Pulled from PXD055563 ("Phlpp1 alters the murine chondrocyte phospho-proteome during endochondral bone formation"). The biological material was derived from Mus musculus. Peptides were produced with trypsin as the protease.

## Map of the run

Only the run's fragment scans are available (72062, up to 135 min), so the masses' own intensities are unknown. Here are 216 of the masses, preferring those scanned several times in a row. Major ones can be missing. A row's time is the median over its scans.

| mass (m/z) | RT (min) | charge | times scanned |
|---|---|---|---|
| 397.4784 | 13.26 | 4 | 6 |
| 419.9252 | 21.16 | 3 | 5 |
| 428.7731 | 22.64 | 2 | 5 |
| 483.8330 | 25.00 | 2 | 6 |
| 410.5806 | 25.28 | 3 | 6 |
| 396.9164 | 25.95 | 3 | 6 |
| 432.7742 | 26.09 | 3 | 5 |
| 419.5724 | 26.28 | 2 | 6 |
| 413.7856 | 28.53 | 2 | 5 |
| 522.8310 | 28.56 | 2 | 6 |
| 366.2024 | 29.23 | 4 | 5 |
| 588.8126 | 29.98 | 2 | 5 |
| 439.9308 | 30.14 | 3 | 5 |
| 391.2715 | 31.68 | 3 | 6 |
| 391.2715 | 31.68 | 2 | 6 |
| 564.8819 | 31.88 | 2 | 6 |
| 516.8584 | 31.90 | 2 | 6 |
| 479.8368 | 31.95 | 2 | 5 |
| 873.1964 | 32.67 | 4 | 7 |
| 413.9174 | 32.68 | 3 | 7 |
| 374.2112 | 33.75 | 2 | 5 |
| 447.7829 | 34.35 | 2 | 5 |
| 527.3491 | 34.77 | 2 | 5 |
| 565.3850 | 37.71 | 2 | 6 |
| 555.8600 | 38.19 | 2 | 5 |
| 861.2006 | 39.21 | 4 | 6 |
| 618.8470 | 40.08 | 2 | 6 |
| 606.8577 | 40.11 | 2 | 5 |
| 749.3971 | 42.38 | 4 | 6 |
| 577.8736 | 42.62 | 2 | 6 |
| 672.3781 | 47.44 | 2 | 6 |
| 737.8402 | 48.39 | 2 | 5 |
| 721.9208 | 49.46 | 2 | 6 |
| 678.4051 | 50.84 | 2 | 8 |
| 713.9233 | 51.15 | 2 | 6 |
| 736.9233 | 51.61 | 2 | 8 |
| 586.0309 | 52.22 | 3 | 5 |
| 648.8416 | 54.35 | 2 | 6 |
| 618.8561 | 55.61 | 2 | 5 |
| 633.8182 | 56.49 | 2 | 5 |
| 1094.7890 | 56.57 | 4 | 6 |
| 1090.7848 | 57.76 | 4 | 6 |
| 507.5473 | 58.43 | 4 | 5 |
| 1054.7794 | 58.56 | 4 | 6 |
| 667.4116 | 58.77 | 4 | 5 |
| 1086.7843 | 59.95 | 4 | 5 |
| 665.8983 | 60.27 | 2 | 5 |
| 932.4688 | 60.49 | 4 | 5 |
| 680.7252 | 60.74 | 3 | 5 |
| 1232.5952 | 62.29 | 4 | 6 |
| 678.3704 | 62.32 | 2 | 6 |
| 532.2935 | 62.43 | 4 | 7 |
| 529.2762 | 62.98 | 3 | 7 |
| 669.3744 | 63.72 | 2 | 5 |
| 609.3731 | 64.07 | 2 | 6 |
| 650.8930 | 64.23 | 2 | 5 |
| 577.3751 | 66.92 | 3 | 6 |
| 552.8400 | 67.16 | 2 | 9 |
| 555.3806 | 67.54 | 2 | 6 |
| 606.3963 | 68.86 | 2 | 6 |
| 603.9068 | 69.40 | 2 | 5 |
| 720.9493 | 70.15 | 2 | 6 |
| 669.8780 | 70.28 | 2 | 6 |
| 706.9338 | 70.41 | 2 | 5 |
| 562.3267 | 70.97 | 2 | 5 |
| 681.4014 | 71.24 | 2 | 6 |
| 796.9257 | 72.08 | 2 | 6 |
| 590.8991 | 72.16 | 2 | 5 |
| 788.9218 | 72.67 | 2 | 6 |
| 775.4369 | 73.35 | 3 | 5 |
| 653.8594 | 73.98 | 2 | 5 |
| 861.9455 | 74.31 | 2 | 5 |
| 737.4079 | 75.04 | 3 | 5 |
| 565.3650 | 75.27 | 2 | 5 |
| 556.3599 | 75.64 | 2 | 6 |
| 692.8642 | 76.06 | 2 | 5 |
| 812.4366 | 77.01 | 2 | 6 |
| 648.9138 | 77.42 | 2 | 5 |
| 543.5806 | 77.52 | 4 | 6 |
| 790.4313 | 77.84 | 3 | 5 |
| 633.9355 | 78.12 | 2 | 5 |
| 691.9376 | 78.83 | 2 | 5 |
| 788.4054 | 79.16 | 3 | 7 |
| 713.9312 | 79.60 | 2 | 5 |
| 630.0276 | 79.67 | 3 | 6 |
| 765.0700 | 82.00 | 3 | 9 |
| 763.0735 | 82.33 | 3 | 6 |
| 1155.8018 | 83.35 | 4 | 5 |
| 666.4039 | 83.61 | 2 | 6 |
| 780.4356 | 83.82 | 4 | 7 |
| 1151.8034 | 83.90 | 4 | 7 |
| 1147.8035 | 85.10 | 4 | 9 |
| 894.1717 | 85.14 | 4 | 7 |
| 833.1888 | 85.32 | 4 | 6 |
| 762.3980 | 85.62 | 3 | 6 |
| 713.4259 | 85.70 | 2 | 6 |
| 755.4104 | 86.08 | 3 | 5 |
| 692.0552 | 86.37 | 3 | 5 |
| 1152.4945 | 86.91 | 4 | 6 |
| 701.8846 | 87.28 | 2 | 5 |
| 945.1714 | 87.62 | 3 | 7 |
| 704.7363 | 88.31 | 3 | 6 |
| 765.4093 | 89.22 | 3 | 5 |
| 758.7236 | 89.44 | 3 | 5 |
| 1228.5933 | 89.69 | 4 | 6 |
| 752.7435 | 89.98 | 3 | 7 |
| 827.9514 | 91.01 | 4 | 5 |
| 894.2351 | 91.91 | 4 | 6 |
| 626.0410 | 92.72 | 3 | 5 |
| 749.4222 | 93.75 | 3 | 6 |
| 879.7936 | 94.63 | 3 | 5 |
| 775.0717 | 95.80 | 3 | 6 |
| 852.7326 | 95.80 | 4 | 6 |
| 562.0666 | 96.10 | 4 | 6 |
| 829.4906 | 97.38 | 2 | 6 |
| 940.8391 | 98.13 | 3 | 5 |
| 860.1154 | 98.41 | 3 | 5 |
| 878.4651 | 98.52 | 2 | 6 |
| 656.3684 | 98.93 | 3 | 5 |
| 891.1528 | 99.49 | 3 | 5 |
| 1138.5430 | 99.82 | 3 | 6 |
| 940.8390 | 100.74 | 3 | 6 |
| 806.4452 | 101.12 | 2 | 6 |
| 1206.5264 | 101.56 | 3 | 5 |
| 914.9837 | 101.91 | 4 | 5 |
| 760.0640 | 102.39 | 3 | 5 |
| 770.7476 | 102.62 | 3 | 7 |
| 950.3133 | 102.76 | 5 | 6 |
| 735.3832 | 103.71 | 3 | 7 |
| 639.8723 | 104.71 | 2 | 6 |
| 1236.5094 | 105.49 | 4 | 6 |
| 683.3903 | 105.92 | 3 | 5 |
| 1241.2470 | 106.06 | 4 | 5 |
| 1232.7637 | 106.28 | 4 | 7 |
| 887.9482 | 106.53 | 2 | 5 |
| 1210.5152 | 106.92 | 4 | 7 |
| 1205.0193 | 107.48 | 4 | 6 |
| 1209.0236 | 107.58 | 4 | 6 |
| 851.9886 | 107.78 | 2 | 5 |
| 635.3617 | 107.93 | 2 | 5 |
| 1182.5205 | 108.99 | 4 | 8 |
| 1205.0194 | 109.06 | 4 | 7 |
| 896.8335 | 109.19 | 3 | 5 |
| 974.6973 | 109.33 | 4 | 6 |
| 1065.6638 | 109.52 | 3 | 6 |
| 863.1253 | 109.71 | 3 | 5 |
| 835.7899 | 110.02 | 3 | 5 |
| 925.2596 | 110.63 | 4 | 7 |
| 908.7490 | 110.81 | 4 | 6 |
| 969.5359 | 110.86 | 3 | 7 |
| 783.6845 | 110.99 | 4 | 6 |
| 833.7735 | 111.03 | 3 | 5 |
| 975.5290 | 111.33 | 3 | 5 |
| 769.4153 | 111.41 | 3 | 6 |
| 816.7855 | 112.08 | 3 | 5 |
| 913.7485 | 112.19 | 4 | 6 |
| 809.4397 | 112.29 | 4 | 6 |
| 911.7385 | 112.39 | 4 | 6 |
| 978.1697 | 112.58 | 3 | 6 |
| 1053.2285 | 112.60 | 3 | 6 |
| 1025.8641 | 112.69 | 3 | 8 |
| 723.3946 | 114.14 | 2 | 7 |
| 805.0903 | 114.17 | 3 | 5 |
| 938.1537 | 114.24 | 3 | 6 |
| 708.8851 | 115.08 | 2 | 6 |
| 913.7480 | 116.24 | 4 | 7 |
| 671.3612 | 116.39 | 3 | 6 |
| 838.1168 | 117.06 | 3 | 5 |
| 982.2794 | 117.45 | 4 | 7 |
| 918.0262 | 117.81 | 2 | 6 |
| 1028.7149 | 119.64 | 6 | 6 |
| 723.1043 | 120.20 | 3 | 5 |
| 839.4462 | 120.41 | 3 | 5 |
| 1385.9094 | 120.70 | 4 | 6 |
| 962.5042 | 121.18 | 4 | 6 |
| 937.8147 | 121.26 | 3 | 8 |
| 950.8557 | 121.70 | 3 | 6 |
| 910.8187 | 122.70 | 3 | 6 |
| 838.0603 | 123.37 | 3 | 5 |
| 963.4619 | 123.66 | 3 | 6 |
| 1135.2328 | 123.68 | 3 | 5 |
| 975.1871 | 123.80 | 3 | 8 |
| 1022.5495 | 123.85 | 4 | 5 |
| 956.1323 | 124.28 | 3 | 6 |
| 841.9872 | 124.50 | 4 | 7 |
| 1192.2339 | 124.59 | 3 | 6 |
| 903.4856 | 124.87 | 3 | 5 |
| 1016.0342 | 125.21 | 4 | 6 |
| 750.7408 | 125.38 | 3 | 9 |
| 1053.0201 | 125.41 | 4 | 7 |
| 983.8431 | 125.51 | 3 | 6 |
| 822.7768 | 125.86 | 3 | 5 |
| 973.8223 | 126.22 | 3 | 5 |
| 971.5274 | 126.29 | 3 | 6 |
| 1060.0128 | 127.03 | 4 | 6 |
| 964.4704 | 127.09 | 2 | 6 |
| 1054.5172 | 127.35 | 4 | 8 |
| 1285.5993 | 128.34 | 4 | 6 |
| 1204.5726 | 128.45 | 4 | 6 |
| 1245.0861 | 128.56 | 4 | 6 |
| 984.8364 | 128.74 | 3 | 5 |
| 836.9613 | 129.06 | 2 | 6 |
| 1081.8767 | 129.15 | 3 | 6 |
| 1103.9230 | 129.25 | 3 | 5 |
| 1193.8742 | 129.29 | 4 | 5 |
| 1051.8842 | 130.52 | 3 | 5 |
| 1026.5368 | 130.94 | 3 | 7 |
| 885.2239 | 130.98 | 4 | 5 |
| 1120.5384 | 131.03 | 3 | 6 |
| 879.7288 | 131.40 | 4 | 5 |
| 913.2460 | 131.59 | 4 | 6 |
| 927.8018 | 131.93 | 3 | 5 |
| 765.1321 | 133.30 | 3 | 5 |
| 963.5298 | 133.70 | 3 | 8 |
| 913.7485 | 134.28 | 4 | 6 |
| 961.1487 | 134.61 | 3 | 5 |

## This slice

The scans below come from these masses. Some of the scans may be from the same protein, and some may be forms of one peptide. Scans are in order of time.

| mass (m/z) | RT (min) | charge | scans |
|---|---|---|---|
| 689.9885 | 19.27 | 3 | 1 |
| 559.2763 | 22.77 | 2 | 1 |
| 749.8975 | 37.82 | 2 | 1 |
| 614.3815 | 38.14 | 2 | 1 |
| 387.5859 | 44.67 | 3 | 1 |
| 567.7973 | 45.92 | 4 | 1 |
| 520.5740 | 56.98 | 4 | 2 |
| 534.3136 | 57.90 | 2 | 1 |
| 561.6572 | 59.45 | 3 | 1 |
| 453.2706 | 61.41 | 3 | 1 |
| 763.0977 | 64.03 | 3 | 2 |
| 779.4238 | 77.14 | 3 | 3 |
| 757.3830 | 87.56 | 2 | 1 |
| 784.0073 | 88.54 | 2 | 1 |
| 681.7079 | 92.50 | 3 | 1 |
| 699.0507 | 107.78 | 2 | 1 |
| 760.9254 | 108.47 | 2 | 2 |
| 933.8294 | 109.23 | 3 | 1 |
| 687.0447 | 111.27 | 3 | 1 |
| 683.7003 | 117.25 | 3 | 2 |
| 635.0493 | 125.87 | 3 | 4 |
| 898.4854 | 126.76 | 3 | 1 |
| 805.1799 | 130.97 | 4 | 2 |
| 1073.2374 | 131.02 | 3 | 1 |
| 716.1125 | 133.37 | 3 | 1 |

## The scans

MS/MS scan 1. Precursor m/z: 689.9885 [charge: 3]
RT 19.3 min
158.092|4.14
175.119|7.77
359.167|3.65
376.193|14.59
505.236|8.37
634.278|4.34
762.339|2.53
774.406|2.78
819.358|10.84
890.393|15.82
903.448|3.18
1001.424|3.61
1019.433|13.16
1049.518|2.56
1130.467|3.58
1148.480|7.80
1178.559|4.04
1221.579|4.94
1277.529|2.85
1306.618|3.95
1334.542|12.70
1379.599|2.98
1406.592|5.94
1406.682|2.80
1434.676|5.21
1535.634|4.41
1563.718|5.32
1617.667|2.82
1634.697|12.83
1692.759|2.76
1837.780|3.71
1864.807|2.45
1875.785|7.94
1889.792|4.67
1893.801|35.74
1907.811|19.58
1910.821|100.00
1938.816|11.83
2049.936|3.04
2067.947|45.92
Assignments: [(158.092, "y1-NH3"), (175.119, "y1"), (359.167, "y4-NH3"), (376.193, "y4"), (505.236, "y5"), (634.278, "y6"), (762.339, "y7"), (774.406, "b5-NH3"), (819.358, "y8"), (890.393, "y9"), (903.448, "b6-NH3"), (1001.424, "y10-H2O"), (1019.433, "y10"), (1049.518, "b7"), (1130.467, "y11-H2O"), (1148.480, "y11"), (1178.559, "b8"), (1277.529, "y12"), (1306.618, "b10"), (1334.542, "y13"), (1406.682, "a11"), (1434.676, "b11"), (1563.718, "b12"), (1617.667, "y16-NH3"), (1634.697, "y16"), (1692.759, "b13"), (2067.947, "precursor")]
Best match: (tmtpro)-EGSRGEEEAGQEEGGSR
ID confidence: firm, 99%
Could also be: -

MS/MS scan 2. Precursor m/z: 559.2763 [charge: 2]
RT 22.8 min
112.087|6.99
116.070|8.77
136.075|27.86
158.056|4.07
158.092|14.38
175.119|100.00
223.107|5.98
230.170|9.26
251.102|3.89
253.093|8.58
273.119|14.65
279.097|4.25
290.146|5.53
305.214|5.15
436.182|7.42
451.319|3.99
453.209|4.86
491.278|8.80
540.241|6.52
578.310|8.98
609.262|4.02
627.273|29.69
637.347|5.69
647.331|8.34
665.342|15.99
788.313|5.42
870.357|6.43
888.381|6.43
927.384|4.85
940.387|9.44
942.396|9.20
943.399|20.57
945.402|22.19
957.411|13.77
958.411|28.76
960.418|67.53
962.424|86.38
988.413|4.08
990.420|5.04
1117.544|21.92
Assignments: [(112.087, "Imm-R-NH3"), (136.075, "Imm-Y"), (158.092, "y1-NH3"), (175.119, "y1"), (223.107, "internal SY-CO"), (251.102, "internal SY"), (273.119, "y2-NH3"), (279.097, "internal YD"), (290.146, "y2"), (305.214, "intact tag"), (436.182, "y3-NH3"), (453.209, "y3"), (491.278, "b2"), (540.241, "y4"), (578.310, "b3"), (609.262, "y5-H2O"), (627.273, "y5"), (637.347, "a4"), (647.331, "b4-H2O"), (665.342, "b4"), (1117.544, "precursor")]
Best match: (tmtpro)-GESSYDR
ID confidence: firm, 99%
Could also be: -

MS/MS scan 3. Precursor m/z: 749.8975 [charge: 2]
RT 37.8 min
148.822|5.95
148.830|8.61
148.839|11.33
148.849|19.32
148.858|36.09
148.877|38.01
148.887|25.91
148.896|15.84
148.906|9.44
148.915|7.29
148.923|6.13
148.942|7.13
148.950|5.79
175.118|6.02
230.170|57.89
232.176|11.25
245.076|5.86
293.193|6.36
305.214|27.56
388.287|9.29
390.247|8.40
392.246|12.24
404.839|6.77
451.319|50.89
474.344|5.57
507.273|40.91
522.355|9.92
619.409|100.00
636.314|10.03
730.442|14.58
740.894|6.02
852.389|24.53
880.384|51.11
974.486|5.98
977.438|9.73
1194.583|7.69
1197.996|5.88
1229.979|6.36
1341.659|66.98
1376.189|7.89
Assignments: [(305.214, "intact tag"), (392.246, "b1"), (451.319, "y1"), (507.273, "b2"), (522.355, "y2"), (619.409, "y3"), (636.314, "b3"), (730.442, "y4-H2O"), (740.894, "precursor-H2O 2+"), (852.389, "a5"), (880.384, "b5"), (977.438, "b6")]
Best match: (tmtpro)-SDEDEPAK(tmtpro)
ID confidence: firm, 99%
Could also be: -

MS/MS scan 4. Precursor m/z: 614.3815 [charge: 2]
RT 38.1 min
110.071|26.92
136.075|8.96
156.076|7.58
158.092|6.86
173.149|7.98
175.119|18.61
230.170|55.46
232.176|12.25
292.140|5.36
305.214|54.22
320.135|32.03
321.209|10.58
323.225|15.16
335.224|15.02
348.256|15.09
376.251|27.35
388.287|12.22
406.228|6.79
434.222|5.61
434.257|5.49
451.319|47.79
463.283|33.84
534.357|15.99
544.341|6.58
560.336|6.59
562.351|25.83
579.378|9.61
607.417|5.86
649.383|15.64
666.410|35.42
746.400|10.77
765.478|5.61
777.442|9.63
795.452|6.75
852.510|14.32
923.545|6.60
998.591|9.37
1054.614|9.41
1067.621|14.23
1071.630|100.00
Assignments: [(305.214, "intact tag"), (348.256, "a1"), (376.251, "b1"), (451.319, "y1"), (463.283, "b2"), (534.357, "a3"), (544.341, "b3-H2O"), (562.351, "b3"), (579.378, "y3"), (649.383, "b4"), (666.410, "y4"), (765.478, "y5"), (777.442, "b6"), (852.510, "y6")]
Best match: (tmtpro)-ASVSGAK(tmtpro)
ID confidence: firm, 98%
Could also be: -

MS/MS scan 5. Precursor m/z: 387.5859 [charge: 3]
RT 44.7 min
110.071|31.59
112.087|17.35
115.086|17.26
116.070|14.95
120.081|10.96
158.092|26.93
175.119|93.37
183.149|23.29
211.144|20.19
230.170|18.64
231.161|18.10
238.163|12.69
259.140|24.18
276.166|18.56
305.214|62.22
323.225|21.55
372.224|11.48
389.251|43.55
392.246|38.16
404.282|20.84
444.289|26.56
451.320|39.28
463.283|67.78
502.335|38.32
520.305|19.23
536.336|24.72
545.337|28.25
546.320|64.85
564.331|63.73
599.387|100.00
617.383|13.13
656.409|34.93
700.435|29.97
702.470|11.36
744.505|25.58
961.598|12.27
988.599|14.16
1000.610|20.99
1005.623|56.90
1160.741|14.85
Assignments: [(112.087, "Imm-R-NH3"), (158.092, "y1-NH3"), (175.119, "y1"), (231.161, "b1 2+"), (259.140, "y2-NH3"), (276.166, "y2"), (305.214, "intact tag"), (372.224, "y3-NH3"), (389.251, "y3"), (502.335, "y4"), (545.337, "b2-NH3"), (599.387, "y5"), (700.435, "y6"), (1160.741, "precursor")]
Best match: (tmtpro)-RTPLLTR
ID confidence: firm, 99%
Could also be: -

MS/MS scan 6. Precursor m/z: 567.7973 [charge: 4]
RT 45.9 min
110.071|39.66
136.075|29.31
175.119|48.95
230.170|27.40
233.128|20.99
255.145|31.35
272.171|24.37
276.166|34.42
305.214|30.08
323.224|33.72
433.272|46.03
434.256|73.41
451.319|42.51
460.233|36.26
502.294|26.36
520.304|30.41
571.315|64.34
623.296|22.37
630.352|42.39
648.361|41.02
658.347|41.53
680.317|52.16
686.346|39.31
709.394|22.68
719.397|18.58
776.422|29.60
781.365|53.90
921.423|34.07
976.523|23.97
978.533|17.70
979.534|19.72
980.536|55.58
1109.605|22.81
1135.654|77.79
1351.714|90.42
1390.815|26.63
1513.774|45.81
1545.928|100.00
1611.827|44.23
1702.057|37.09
Assignments: [(110.071, "Imm-H"), (136.075, "Imm-Y"), (175.119, "y1"), (276.166, "y2"), (305.214, "intact tag"), (434.256, "b1"), (571.315, "b2"), (630.352, "a3"), (658.347, "b3"), (686.346, "y6"), (1109.605, "y10"), (1513.774, "y14")]
Best match: (tmtpro)-EHSPYGPSPLGRPPSETR
ID confidence: good, 90%
Could also be: -

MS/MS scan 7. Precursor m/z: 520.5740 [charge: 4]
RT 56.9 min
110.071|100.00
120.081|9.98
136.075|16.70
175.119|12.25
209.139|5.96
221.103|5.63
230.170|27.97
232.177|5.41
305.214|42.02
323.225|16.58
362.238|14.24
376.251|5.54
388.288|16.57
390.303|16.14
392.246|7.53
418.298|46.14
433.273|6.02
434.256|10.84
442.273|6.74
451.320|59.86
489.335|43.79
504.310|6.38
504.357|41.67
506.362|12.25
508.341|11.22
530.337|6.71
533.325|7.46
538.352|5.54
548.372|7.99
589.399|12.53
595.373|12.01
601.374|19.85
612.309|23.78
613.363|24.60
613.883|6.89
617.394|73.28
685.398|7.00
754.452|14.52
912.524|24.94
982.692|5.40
Assignments: [(110.071, "Imm-H"), (305.214, "intact tag"), (390.303, "a1"), (418.298, "b1"), (451.320, "y1"), (489.335, "b2"), (589.399, "a3"), (613.883, "y5 2+"), (617.394, "b3"), (754.452, "b4"), (982.692, "y3")]
Best match: (tmtpro)-IAQHVEDVK(tmtpro)K(tmtpro)
ID confidence: firm, 99%
Could also be: -

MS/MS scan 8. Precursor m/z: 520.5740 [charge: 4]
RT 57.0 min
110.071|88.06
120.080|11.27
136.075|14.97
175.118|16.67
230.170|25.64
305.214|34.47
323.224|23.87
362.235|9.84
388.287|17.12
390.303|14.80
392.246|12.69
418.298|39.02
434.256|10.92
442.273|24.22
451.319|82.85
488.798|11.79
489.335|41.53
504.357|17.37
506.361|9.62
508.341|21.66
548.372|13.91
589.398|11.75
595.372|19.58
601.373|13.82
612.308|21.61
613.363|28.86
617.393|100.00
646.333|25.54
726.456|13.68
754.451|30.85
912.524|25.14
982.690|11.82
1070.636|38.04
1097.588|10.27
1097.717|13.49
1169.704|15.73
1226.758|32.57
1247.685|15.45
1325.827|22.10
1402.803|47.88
Same precursor as scan 7 and at about the same time. The peaks in common include that scan's b1, b2, b3, b4, y1 and y3.
Assignments: [(110.071, "Imm-H"), (305.214, "intact tag"), (390.303, "a1"), (418.298, "b1"), (451.319, "y1"), (489.335, "b2"), (589.398, "a3"), (617.393, "b3"), (726.456, "a4"), (754.451, "b4"), (982.690, "y3"), (1097.588, "b7"), (1097.717, "y4"), (1226.758, "y5"), (1325.827, "y6")]
Best match: (tmtpro)-IAQHVEDVK(tmtpro)K(tmtpro)
ID confidence: firm, 99%
Could also be: -

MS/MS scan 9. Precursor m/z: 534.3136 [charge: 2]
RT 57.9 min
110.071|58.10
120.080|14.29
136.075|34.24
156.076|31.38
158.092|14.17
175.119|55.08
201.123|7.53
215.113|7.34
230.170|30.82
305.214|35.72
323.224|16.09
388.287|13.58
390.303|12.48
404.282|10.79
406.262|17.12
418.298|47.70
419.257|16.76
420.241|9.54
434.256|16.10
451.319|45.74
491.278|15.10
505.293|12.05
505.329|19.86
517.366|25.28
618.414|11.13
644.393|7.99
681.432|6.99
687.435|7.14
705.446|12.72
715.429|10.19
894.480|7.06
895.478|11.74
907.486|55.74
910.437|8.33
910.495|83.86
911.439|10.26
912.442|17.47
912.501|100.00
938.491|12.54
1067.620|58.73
Assignments: [(158.092, "y1-NH3"), (175.119, "y1"), (215.113, "y2-NH3"), (305.214, "intact tag"), (406.262, "b1"), (505.329, "b2"), (618.414, "b3"), (687.435, "b4-H2O"), (705.446, "b4"), (1067.620, "precursor")]
Best match: (tmtpro)-TVISMGR
ID confidence: good, 90%
Could also be: -

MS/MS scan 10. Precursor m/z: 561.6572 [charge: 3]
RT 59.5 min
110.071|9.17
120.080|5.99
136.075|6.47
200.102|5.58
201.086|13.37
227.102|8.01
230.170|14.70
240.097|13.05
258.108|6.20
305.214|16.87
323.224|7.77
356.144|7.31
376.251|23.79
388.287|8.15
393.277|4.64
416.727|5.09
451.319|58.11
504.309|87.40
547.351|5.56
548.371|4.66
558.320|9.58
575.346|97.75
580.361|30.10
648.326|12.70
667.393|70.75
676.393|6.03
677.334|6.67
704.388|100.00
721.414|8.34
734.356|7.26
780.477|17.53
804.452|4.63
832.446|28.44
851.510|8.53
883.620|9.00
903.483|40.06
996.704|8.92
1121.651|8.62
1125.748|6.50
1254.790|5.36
Assignments: [(200.102, "internal QA"), (201.086, "internal AE"), (240.097, "internal EQ-H2O"), (258.108, "internal EQ"), (305.214, "intact tag"), (376.251, "b1"), (451.319, "y1"), (504.309, "b2"), (547.351, "a3"), (558.320, "b3-NH3"), (575.346, "b3"), (580.361, "y2"), (667.393, "y3"), (676.393, "a4"), (704.388, "b4"), (780.477, "y4"), (804.452, "a5"), (832.446, "b5"), (851.510, "y5"), (903.483, "b6")]
Best match: (tmtpro)-AQAEQALSEK(tmtpro)
ID confidence: firm, 99%
Could also be: -

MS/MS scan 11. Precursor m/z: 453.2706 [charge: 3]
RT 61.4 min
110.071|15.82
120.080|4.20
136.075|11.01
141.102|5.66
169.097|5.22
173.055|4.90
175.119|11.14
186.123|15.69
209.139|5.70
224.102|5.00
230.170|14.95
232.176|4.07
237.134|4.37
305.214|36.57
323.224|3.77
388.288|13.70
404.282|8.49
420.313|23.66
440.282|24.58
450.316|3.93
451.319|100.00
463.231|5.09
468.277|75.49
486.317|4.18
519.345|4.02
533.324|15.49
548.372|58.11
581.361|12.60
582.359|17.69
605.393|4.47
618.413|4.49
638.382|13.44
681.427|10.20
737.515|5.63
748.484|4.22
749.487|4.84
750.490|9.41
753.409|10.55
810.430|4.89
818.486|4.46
Assignments: [(136.075, "Imm-Y"), (173.055, "internal GD"), (305.214, "intact tag"), (440.282, "a1"), (451.319, "y1"), (468.277, "b1"), (548.372, "y2"), (581.361, "b2"), (605.393, "y3"), (638.382, "b3"), (753.409, "b4"), (810.430, "b5")]
Best match: (tmtpro)-YLGDGPK(tmtpro)
ID confidence: firm, 99%
Could also be: -

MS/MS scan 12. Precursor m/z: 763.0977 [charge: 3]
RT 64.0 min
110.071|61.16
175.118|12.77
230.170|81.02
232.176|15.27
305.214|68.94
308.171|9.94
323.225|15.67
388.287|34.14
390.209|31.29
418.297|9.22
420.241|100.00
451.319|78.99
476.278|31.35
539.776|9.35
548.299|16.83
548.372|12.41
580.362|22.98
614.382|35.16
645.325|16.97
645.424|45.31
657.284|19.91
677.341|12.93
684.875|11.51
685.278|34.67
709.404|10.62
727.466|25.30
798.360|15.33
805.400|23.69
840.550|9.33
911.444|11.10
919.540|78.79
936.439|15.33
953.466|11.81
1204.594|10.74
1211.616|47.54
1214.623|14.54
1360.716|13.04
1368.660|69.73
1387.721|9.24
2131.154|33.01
Assignments: [(305.214, "intact tag"), (420.241, "b1"), (451.319, "y1"), (548.299, "b2"), (580.362, "y2"), (677.341, "b3"), (684.875, "b6 2+"), (709.404, "y3"), (805.400, "b4"), (919.540, "y5"), (936.439, "b5")]
Best match: (tmtpro)-N(deam)QEQMK(tmtpro)PLEEK(tmtpro)
ID confidence: firm, 99%
Could also be: -

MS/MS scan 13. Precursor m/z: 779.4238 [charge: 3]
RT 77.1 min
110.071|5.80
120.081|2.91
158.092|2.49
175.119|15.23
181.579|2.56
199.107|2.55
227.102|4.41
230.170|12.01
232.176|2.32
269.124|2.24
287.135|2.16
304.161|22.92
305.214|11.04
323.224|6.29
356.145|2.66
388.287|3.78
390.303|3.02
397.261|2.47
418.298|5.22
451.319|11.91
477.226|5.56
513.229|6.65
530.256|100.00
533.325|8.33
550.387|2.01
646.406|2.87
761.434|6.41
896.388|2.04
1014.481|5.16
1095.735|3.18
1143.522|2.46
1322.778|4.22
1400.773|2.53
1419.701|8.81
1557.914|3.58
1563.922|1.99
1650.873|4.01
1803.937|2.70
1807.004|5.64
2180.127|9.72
Assignments: [(158.092, "y1-NH3"), (175.119, "y1"), (199.107, "internal PE-CO"), (227.102, "internal PE"), (287.135, "y2-NH3"), (304.161, "y2"), (305.214, "intact tag"), (356.145, "internal PEE"), (390.303, "a1"), (418.298, "b1"), (513.229, "y4-NH3"), (530.256, "y4"), (533.325, "b2"), (646.406, "b3"), (761.434, "b4"), (1014.481, "y8"), (1143.522, "y9"), (1322.778, "b6"), (1563.922, "b8"), (1803.937, "y12"), (1807.004, "b10")]
Best match: (tmtpro)-IDLDK(tmtpro)ELQQDPEER
ID confidence: firm, 99%
Could also be: -

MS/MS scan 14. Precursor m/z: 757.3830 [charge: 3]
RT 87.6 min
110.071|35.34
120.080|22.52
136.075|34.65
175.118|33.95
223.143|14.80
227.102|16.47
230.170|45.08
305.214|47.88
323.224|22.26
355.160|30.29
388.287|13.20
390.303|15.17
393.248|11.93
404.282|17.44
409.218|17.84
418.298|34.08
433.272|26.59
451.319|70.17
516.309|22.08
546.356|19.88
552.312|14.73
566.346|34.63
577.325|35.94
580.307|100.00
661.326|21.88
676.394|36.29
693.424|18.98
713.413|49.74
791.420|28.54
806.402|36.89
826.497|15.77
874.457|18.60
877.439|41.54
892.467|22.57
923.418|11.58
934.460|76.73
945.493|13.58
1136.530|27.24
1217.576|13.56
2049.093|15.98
Assignments: [(120.080, "Imm-F"), (136.075, "Imm-Y"), (227.102, "internal PE"), (305.214, "intact tag"), (355.160, "internal GAPE"), (451.319, "y1"), (516.309, "b3-CH4SO"), (552.312, "a3"), (566.346, "y2"), (580.307, "b3"), (713.413, "y3"), (806.402, "b5"), (826.497, "y4"), (877.439, "b6"), (934.460, "b7"), (1217.576, "b10-CH4SO")]
Best match: (tmtpro)-M(ox)GAPEAGM(ox)AEYLFDK(tmtpro)
ID confidence: firm, 99%
Could also be: -

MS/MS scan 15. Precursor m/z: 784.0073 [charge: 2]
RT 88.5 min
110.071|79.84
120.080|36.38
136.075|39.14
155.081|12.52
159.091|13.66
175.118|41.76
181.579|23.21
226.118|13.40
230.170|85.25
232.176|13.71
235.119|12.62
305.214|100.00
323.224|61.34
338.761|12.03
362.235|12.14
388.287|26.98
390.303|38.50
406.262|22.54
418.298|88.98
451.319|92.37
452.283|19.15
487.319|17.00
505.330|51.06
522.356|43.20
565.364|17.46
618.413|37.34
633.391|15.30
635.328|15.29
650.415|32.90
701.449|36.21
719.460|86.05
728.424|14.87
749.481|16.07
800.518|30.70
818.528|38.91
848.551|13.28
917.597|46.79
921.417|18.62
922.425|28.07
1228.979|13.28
Assignments: [(305.214, "intact tag"), (390.303, "a1"), (418.298, "b1"), (451.319, "y1"), (487.319, "b2-H2O"), (505.330, "b2"), (522.356, "y2"), (618.413, "b3"), (633.391, "y3-NH3"), (650.415, "y3"), (701.449, "b4-H2O"), (719.460, "b4"), (749.481, "y4"), (800.518, "b5-H2O"), (818.528, "b5"), (848.551, "y5"), (917.597, "b6")]
Best match: (tmtpro)-LSITVVQAK(tmtpro)
ID confidence: firm, 99%
Could also be: -

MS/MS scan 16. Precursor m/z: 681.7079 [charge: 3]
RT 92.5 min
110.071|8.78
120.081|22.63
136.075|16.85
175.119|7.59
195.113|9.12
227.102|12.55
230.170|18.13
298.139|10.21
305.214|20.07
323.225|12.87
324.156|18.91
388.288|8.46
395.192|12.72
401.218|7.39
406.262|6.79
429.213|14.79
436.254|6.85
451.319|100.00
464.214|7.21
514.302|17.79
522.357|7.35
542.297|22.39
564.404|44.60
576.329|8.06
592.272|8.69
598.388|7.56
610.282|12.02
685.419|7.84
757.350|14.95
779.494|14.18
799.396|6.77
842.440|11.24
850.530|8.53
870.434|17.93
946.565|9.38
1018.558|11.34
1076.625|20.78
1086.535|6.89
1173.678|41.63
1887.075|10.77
Assignments: [(120.081, "Imm-F"), (195.113, "internal PP"), (227.102, "internal PE"), (298.139, "internal EAP"), (305.214, "intact tag"), (324.156, "internal PPE"), (395.192, "internal EAPP"), (429.213, "internal PPSF"), (451.319, "y1"), (542.297, "internal PPSFL"), (564.404, "y2"), (592.272, "b6-H2O"), (610.282, "b6"), (757.350, "b7"), (779.494, "y4"), (842.440, "a8"), (850.530, "y5"), (870.434, "b8"), (1076.625, "y7"), (1173.678, "y8")]
Best match: QEAPPSFLPPEASQLK(tmtpro)
ID confidence: firm, 99%
Could also be: -

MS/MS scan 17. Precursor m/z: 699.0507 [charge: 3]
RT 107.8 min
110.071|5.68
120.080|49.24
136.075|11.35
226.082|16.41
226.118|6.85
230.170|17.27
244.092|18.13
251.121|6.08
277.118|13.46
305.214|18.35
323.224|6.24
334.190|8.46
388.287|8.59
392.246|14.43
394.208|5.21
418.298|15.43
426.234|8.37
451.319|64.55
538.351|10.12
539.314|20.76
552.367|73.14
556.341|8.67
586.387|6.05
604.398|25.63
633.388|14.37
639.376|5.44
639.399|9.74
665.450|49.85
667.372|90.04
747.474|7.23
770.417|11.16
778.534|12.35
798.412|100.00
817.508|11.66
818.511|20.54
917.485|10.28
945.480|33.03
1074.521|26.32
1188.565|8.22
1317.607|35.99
Assignments: [(120.080, "Imm-F"), (226.082, "internal EN-H2O"), (244.092, "internal EN"), (277.118, "internal FE"), (305.214, "intact tag"), (392.246, "b1"), (451.319, "y1"), (539.314, "b2"), (552.367, "y2"), (639.376, "a3"), (665.450, "y3"), (667.372, "b3"), (770.417, "a4"), (778.534, "y4"), (798.412, "b4"), (917.485, "a5"), (945.480, "b5"), (1074.521, "b6"), (1188.565, "b7"), (1317.607, "b8")]
Best match: (tmtpro)-SFQMFENEIITK(tmtpro)
ID confidence: firm, 99%
Could also be: -

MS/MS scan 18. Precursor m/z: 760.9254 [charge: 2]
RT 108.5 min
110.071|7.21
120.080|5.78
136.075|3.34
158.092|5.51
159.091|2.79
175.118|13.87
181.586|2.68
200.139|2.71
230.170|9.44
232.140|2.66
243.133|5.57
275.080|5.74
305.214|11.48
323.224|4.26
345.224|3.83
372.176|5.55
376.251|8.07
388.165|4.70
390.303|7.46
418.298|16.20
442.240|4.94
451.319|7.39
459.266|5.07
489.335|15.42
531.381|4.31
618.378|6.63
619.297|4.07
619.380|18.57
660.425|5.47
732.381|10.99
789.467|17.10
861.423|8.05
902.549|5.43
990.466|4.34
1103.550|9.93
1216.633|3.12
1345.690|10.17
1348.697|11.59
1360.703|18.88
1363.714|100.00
Assignments: [(158.092, "y1-NH3"), (175.118, "y1"), (232.140, "y2"), (305.214, "intact tag"), (345.224, "y3"), (372.176, "internal LEE"), (388.165, "internal IC(cam)N"), (390.303, "a1"), (418.298, "b1"), (442.240, "y4-NH3"), (459.266, "y4"), (531.381, "b2"), (619.297, "y5"), (660.425, "b3"), (732.381, "y6"), (789.467, "b4"), (861.423, "y7"), (902.549, "b5"), (990.466, "y8"), (1103.550, "y9")]
Best match: (tmtpro)-LLEEIC(cam)NLGR
ID confidence: firm, 99%
Could also be: -

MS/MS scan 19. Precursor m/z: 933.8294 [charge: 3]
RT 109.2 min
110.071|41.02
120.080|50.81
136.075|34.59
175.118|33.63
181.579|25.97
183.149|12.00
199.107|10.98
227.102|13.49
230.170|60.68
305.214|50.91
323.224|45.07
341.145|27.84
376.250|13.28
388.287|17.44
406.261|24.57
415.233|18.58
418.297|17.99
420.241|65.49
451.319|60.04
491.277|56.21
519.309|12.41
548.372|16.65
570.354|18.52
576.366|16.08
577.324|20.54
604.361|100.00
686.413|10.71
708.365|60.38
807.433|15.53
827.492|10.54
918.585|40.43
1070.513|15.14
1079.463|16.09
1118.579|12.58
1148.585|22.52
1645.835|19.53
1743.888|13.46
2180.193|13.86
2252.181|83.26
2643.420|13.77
Assignments: [(110.071, "Imm-H"), (120.080, "Imm-F"), (175.118, "y1"), (305.214, "intact tag"), (376.250, "b1"), (577.324, "b4"), (708.365, "b5"), (807.433, "b6"), (918.585, "y8")]
Best match: (tmtpro)-AGSGMVVDAASSN(deam)GPFQPVALLHIR
ID confidence: fair, 80%
Could also be: (tmtpro)-AGSGMVVDAASSNGPFQ(deam)PVALLHIR [speculative, 5%]

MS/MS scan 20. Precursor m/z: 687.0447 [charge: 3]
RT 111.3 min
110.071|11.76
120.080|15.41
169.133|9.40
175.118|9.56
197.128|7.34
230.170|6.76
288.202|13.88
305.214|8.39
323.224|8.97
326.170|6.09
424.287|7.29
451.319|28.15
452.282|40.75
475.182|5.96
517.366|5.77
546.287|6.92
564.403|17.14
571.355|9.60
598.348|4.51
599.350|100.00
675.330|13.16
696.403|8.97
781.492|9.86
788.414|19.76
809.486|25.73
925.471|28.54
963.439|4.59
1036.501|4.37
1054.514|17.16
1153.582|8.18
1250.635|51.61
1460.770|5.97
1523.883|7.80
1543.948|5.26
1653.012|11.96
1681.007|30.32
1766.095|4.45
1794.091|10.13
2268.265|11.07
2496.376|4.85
Assignments: [(110.071, "Imm-H"), (120.080, "Imm-F"), (169.133, "internal PV-CO"), (175.118, "y1"), (197.128, "internal PV"), (288.202, "y2"), (305.214, "intact tag"), (326.170, "internal PVE"), (424.287, "a1"), (452.282, "b1"), (546.287, "y4"), (571.355, "a2"), (599.350, "b2"), (675.330, "y5"), (696.403, "b3"), (781.492, "a4"), (788.414, "y6"), (809.486, "b4"), (925.471, "y7"), (1036.501, "y8-H2O"), (1054.514, "y8"), (1153.582, "y9"), (1250.635, "y10"), (1460.770, "y12")]
Best match: (tmtpro)-FFPIPVEHLEEEIR
ID confidence: firm, 99%
Could also be: -

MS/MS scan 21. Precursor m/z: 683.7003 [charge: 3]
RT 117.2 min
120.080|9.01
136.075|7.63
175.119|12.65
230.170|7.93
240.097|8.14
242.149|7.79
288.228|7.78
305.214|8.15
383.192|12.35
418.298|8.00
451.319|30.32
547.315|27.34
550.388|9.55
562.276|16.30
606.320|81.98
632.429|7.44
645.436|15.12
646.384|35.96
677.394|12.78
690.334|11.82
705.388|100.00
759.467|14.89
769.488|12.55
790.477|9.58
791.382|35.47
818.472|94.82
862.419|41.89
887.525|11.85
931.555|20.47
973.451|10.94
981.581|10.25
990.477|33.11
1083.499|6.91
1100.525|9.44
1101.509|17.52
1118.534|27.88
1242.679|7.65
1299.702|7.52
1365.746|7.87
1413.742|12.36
Assignments: [(175.119, "y1"), (242.149, "internal IQ"), (305.214, "intact tag"), (562.276, "y4"), (606.320, "b2"), (677.394, "a3"), (690.334, "y5"), (705.388, "b3"), (790.477, "a4"), (791.382, "y6"), (818.472, "b4"), (862.419, "y7"), (931.555, "b5"), (973.451, "y8-NH3"), (990.477, "y8"), (1100.525, "y9-H2O"), (1101.509, "y9-NH3"), (1118.534, "y9")]
Best match: (tmtpro)-WDVLIQQATQC(cam)LNR
ID confidence: firm, 99%
Could also be: -

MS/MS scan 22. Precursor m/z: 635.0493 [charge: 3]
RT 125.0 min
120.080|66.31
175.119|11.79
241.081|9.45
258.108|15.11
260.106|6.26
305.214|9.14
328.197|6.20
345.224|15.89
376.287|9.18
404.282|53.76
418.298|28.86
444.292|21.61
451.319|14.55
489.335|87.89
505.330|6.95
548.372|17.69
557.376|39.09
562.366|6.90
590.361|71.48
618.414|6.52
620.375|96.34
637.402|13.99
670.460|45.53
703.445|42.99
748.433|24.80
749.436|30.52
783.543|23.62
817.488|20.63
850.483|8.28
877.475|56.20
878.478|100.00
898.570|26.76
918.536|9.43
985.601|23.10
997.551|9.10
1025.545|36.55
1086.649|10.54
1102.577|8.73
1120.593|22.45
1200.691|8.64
Assignments: [(175.119, "y1"), (305.214, "intact tag"), (328.197, "y3-NH3"), (345.224, "y3"), (376.287, "a1"), (404.282, "b1"), (444.292, "y4"), (557.376, "y5"), (562.366, "a2"), (590.361, "b2"), (670.460, "y6"), (703.445, "b3"), (783.543, "y7"), (817.488, "b4"), (898.570, "y8"), (918.536, "b5"), (985.601, "y9"), (1086.649, "y10"), (1102.577, "b7-H2O"), (1120.593, "b7"), (1200.691, "y11")]
Best match: (tmtpro)-VWINTSDIILVGLR
ID confidence: firm, 99%
Could also be: -

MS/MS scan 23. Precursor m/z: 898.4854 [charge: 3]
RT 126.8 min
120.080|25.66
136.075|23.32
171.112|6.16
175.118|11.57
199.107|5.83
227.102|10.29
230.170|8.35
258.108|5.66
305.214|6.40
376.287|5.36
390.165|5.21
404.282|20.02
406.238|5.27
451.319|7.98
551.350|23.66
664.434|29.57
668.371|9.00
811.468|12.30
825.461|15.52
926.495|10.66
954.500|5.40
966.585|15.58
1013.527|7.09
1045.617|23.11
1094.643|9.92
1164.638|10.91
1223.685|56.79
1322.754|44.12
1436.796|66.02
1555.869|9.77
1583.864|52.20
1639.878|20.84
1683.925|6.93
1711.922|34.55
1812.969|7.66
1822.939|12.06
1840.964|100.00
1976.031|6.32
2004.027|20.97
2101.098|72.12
Assignments: [(120.080, "Imm-F"), (136.075, "Imm-Y"), (171.112, "internal VA"), (258.108, "internal QE"), (305.214, "intact tag"), (966.585, "b3"), (1094.643, "b4"), (1223.685, "b5"), (1322.754, "b6"), (1436.796, "b7"), (1555.869, "a8"), (1583.864, "b8"), (1683.925, "a9"), (1711.922, "b9"), (1812.969, "a10"), (1822.939, "b10-H2O"), (1840.964, "b10"), (1976.031, "a11"), (2004.027, "b11")]
Best match: (tmtpro)-NK(tmtpro)DQEVNFQEYVAFLGAL
ID confidence: firm, 99%
Could also be: -

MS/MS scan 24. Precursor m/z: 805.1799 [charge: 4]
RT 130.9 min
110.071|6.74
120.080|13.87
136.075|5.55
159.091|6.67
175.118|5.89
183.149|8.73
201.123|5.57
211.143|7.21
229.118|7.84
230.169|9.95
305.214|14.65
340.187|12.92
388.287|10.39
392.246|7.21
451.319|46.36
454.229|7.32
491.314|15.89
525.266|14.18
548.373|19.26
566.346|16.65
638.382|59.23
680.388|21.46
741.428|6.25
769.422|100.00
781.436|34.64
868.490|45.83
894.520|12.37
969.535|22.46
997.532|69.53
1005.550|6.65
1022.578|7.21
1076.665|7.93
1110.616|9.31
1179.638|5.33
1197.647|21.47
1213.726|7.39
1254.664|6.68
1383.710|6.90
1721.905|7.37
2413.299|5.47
Assignments: [(120.080, "Imm-F"), (183.149, "internal PL-CO"), (201.123, "internal IS"), (211.143, "internal PL"), (229.118, "internal VE"), (305.214, "intact tag"), (340.187, "internal PLE"), (392.246, "b1"), (451.319, "y1"), (454.229, "internal PLEN"), (491.314, "b2"), (525.266, "internal PLENA"), (566.346, "y2"), (638.382, "b3"), (680.388, "y3"), (741.428, "a4"), (769.422, "b4"), (781.436, "y4"), (868.490, "b5"), (894.520, "y5"), (969.535, "a6"), (997.532, "b6"), (1005.550, "y6-NH3"), (1022.578, "y6"), (1110.616, "b7"), (1179.638, "b8-H2O"), (1197.647, "b8"), (1254.664, "y8"), (1383.710, "y9"), (1721.905, "b13")]
Best match: (tmtpro)-SVFMVEISPLENAIETMQLTNDK(tmtpro)
ID confidence: firm, 99%
Could also be: -

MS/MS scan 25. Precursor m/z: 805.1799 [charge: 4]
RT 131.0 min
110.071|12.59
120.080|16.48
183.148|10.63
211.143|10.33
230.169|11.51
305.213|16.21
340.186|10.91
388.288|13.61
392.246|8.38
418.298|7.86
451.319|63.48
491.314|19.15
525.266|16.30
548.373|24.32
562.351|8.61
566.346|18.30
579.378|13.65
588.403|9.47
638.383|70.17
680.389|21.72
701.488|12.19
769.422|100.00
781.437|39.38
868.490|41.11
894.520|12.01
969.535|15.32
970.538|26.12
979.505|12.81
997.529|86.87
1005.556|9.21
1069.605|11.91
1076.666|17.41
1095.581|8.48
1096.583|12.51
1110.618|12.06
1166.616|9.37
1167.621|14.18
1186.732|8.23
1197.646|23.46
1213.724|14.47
The same precursor as scan 24 and at about the same time. Shared peaks include scan 24's b6, b7, b8, y1, y2, y3, y4 and y5.
Assignments: [(120.080, "Imm-F"), (183.148, "internal PL-CO"), (211.143, "internal PL"), (305.213, "intact tag"), (340.186, "internal PLE"), (392.246, "b1"), (451.319, "y1"), (491.314, "b2"), (525.266, "internal PLENA"), (566.346, "y2"), (638.383, "b3"), (680.389, "y3"), (769.422, "b4"), (781.437, "y4"), (868.490, "b5"), (894.520, "y5"), (997.529, "b6"), (1005.556, "y6-NH3"), (1110.618, "b7"), (1197.646, "b8")]
Best match: (tmtpro)-SVFMVEISPLENAIETMQLTNDK(tmtpro)
ID confidence: firm, 99%
Could also be: -
Probably mixed in: (tmtpro)-LGLILFDHMVPLVEEINR, charge 3, m/z 804.79; its peaks: b3 588.403, b4 701.488, y8 969.535, b7 1076.666, b8 1213.724

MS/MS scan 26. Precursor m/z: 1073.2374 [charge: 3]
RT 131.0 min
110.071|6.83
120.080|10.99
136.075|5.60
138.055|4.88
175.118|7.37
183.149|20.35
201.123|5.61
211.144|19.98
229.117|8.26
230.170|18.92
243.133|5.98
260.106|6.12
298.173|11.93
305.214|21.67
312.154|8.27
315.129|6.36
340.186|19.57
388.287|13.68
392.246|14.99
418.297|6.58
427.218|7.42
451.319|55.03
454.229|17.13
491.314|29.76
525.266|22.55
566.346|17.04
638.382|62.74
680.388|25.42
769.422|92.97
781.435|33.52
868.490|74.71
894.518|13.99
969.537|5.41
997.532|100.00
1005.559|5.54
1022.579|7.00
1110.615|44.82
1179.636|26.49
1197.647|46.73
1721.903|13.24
Same neutral mass as scan 24, in a different charge state and at about the same time. Recurring here: that scan's b8, b13, y1, y2, y3, y4, y5 and y6.
Assignments: [(120.080, "Imm-F"), (183.149, "internal PL-CO"), (201.123, "internal IS"), (211.144, "internal PL"), (229.117, "internal VE"), (243.133, "internal EI"), (260.106, "internal MQ"), (305.214, "intact tag"), (315.129, "internal ENA"), (340.186, "internal PLE"), (392.246, "b1"), (427.218, "internal EISP"), (451.319, "y1"), (454.229, "internal PLEN"), (491.314, "b2"), (525.266, "internal PLENA"), (566.346, "y2"), (638.382, "b3"), (680.388, "y3"), (769.422, "b4"), (781.435, "y4"), (868.490, "b5"), (894.518, "y5"), (969.537, "a6"), (997.532, "b6"), (1005.559, "y6-NH3"), (1022.579, "y6"), (1110.615, "b7"), (1179.636, "b8-H2O"), (1197.647, "b8"), (1721.903, "b13")]
Best match: (tmtpro)-SVFMVEISPLENAIETMQLTNDK(tmtpro)
ID confidence: firm, 99%
Could also be: -

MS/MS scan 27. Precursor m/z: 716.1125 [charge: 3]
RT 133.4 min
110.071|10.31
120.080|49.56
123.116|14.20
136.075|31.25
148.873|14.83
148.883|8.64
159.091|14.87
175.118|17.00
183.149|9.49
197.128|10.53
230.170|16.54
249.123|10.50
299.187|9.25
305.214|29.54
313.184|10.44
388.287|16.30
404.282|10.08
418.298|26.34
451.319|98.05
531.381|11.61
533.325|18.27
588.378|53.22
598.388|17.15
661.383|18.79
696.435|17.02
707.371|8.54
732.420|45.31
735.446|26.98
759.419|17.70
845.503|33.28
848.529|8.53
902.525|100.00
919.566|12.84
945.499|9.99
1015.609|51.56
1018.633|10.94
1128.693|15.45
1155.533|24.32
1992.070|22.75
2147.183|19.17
Assignments: [(110.071, "Imm-H"), (120.080, "Imm-F"), (305.214, "intact tag"), (313.184, "internal QAI"), (418.298, "b1"), (451.319, "y1"), (533.325, "b2"), (588.378, "y2"), (661.383, "b3"), (732.420, "b4"), (735.446, "y3"), (845.503, "b5"), (848.529, "y4"), (902.525, "b6"), (919.566, "y5"), (1015.609, "b7"), (1018.633, "y6"), (1128.693, "b8")]
Best match: (tmtpro)-LDQAIGLLVAIFHK(tmtpro)
ID confidence: firm, 99%
Could also be: -

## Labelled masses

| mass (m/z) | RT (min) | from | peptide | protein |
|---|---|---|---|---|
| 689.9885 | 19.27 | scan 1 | (tmtpro)-EGSRGEEEAGQEEGGSR | Huwe1 |
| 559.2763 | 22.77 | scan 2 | (tmtpro)-GESSYDR | Mia2 |
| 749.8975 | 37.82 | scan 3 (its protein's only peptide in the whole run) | (tmtpro)-SDEDEPAK(tmtpro) | Fsaf1 (rests on one peptide) |
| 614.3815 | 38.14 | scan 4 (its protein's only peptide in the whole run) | (tmtpro)-ASVSGAK(tmtpro) | Kif18a (rests on one peptide) |
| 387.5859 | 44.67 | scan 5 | (tmtpro)-RTPLLTR | Huwe1 |
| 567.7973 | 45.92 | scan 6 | (tmtpro)-EHSPYGPSPLGRPPSETR | Mia2 |
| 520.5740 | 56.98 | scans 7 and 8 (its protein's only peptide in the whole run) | (tmtpro)-IAQHVEDVK(tmtpro)K(tmtpro) | Stx2 (rests on one peptide) |
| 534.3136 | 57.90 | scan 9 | (tmtpro)-TVISMGR | Dock1 |
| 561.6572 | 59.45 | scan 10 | (tmtpro)-AQAEQALSEK(tmtpro) | Mia2 |
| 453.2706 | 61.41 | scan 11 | (tmtpro)-YLGDGPK(tmtpro) | Psmc1 |
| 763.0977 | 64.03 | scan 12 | (tmtpro)-N(deam)QEQMK(tmtpro)PLEEK(tmtpro) | Psmc1 |
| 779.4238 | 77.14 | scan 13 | (tmtpro)-IDLDK(tmtpro)ELQQDPEER | Ppp4r1 |
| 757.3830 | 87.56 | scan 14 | (tmtpro)-M(ox)GAPEAGM(ox)AEYLFDK(tmtpro) | Fth1 |
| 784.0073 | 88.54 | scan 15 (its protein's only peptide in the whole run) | (tmtpro)-LSITVVQAK(tmtpro) | Tollip (rests on one peptide) |
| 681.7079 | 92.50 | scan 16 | QEAPPSFLPPEASQLK(tmtpro) | Hnrnpul1 |
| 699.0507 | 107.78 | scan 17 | (tmtpro)-SFQMFENEIITK(tmtpro) | Dock1 |
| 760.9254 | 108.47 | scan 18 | (tmtpro)-LLEEIC(cam)NLGR | Huwe1 |
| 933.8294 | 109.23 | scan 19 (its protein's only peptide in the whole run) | (tmtpro)-AGSGMVVDAASSN(deam)GPFQPVALLHIR (uncertain) | Ppp2r5c (rests on one peptide) |
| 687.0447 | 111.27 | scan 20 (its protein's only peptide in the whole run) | (tmtpro)-FFPIPVEHLEEEIR | Ptpre (rests on one peptide) |
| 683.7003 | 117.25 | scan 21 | (tmtpro)-WDVLIQQATQC(cam)LNR | Hnrnpul1 |
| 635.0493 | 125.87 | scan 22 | (tmtpro)-VWINTSDIILVGLR | Eif1ax |
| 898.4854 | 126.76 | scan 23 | (tmtpro)-NK(tmtpro)DQEVNFQEYVAFLGAL | S100a6 |
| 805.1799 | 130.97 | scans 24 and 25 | (tmtpro)-SVFMVEISPLENAIETMQLTNDK(tmtpro) | Dock1 |
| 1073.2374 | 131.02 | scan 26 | (tmtpro)-SVFMVEISPLENAIETMQLTNDK(tmtpro) | Dock1 |
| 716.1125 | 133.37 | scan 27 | (tmtpro)-LDQAIGLLVAIFHK(tmtpro) | S100a6 |

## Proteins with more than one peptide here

- Scans 1, 5 and 18: 3 peptides of E3 ubiquitin-protein ligase HUWE1 (Huwe1, Q7TMY8). These scans cover residues 156-162, 684-693 and 1296-1312 of its 4377 residues.
- Scans 2, 6 and 10: 3 peptides of Melanoma inhibitory activity protein 2 (Mia2, Q91ZV0). These scans cover residues 848-857, 1110-1127 and 1170-1176 of its 1396 residues.
- Scans 9, 17, 24, 25 and 26: 3 peptides of Dedicator of cytokinesis protein 1 (Dock1, Q8BUR4). These scans cover residues 917-923, 1120-1131 and 1481-1503 of its 1865 residues.
- Scans 11 and 12: 2 peptides of 26S proteasome regulatory subunit 4 (Psmc1, P62192). These scans cover residues 81-91 and 259-265 of its 440 residues.
- Scans 16 and 21: 2 peptides of Heterogeneous nuclear ribonucleoprotein U-like protein 1 (Hnrnpul1, Q8VDM6). These scans cover residues 148-163 and 478-491 of its 859 residues.
- Scans 23 and 27: 2 peptides of Protein S100-A6 (S100a6, P14069). These scans cover residues 5-18 and 63-80 of its 89 residues.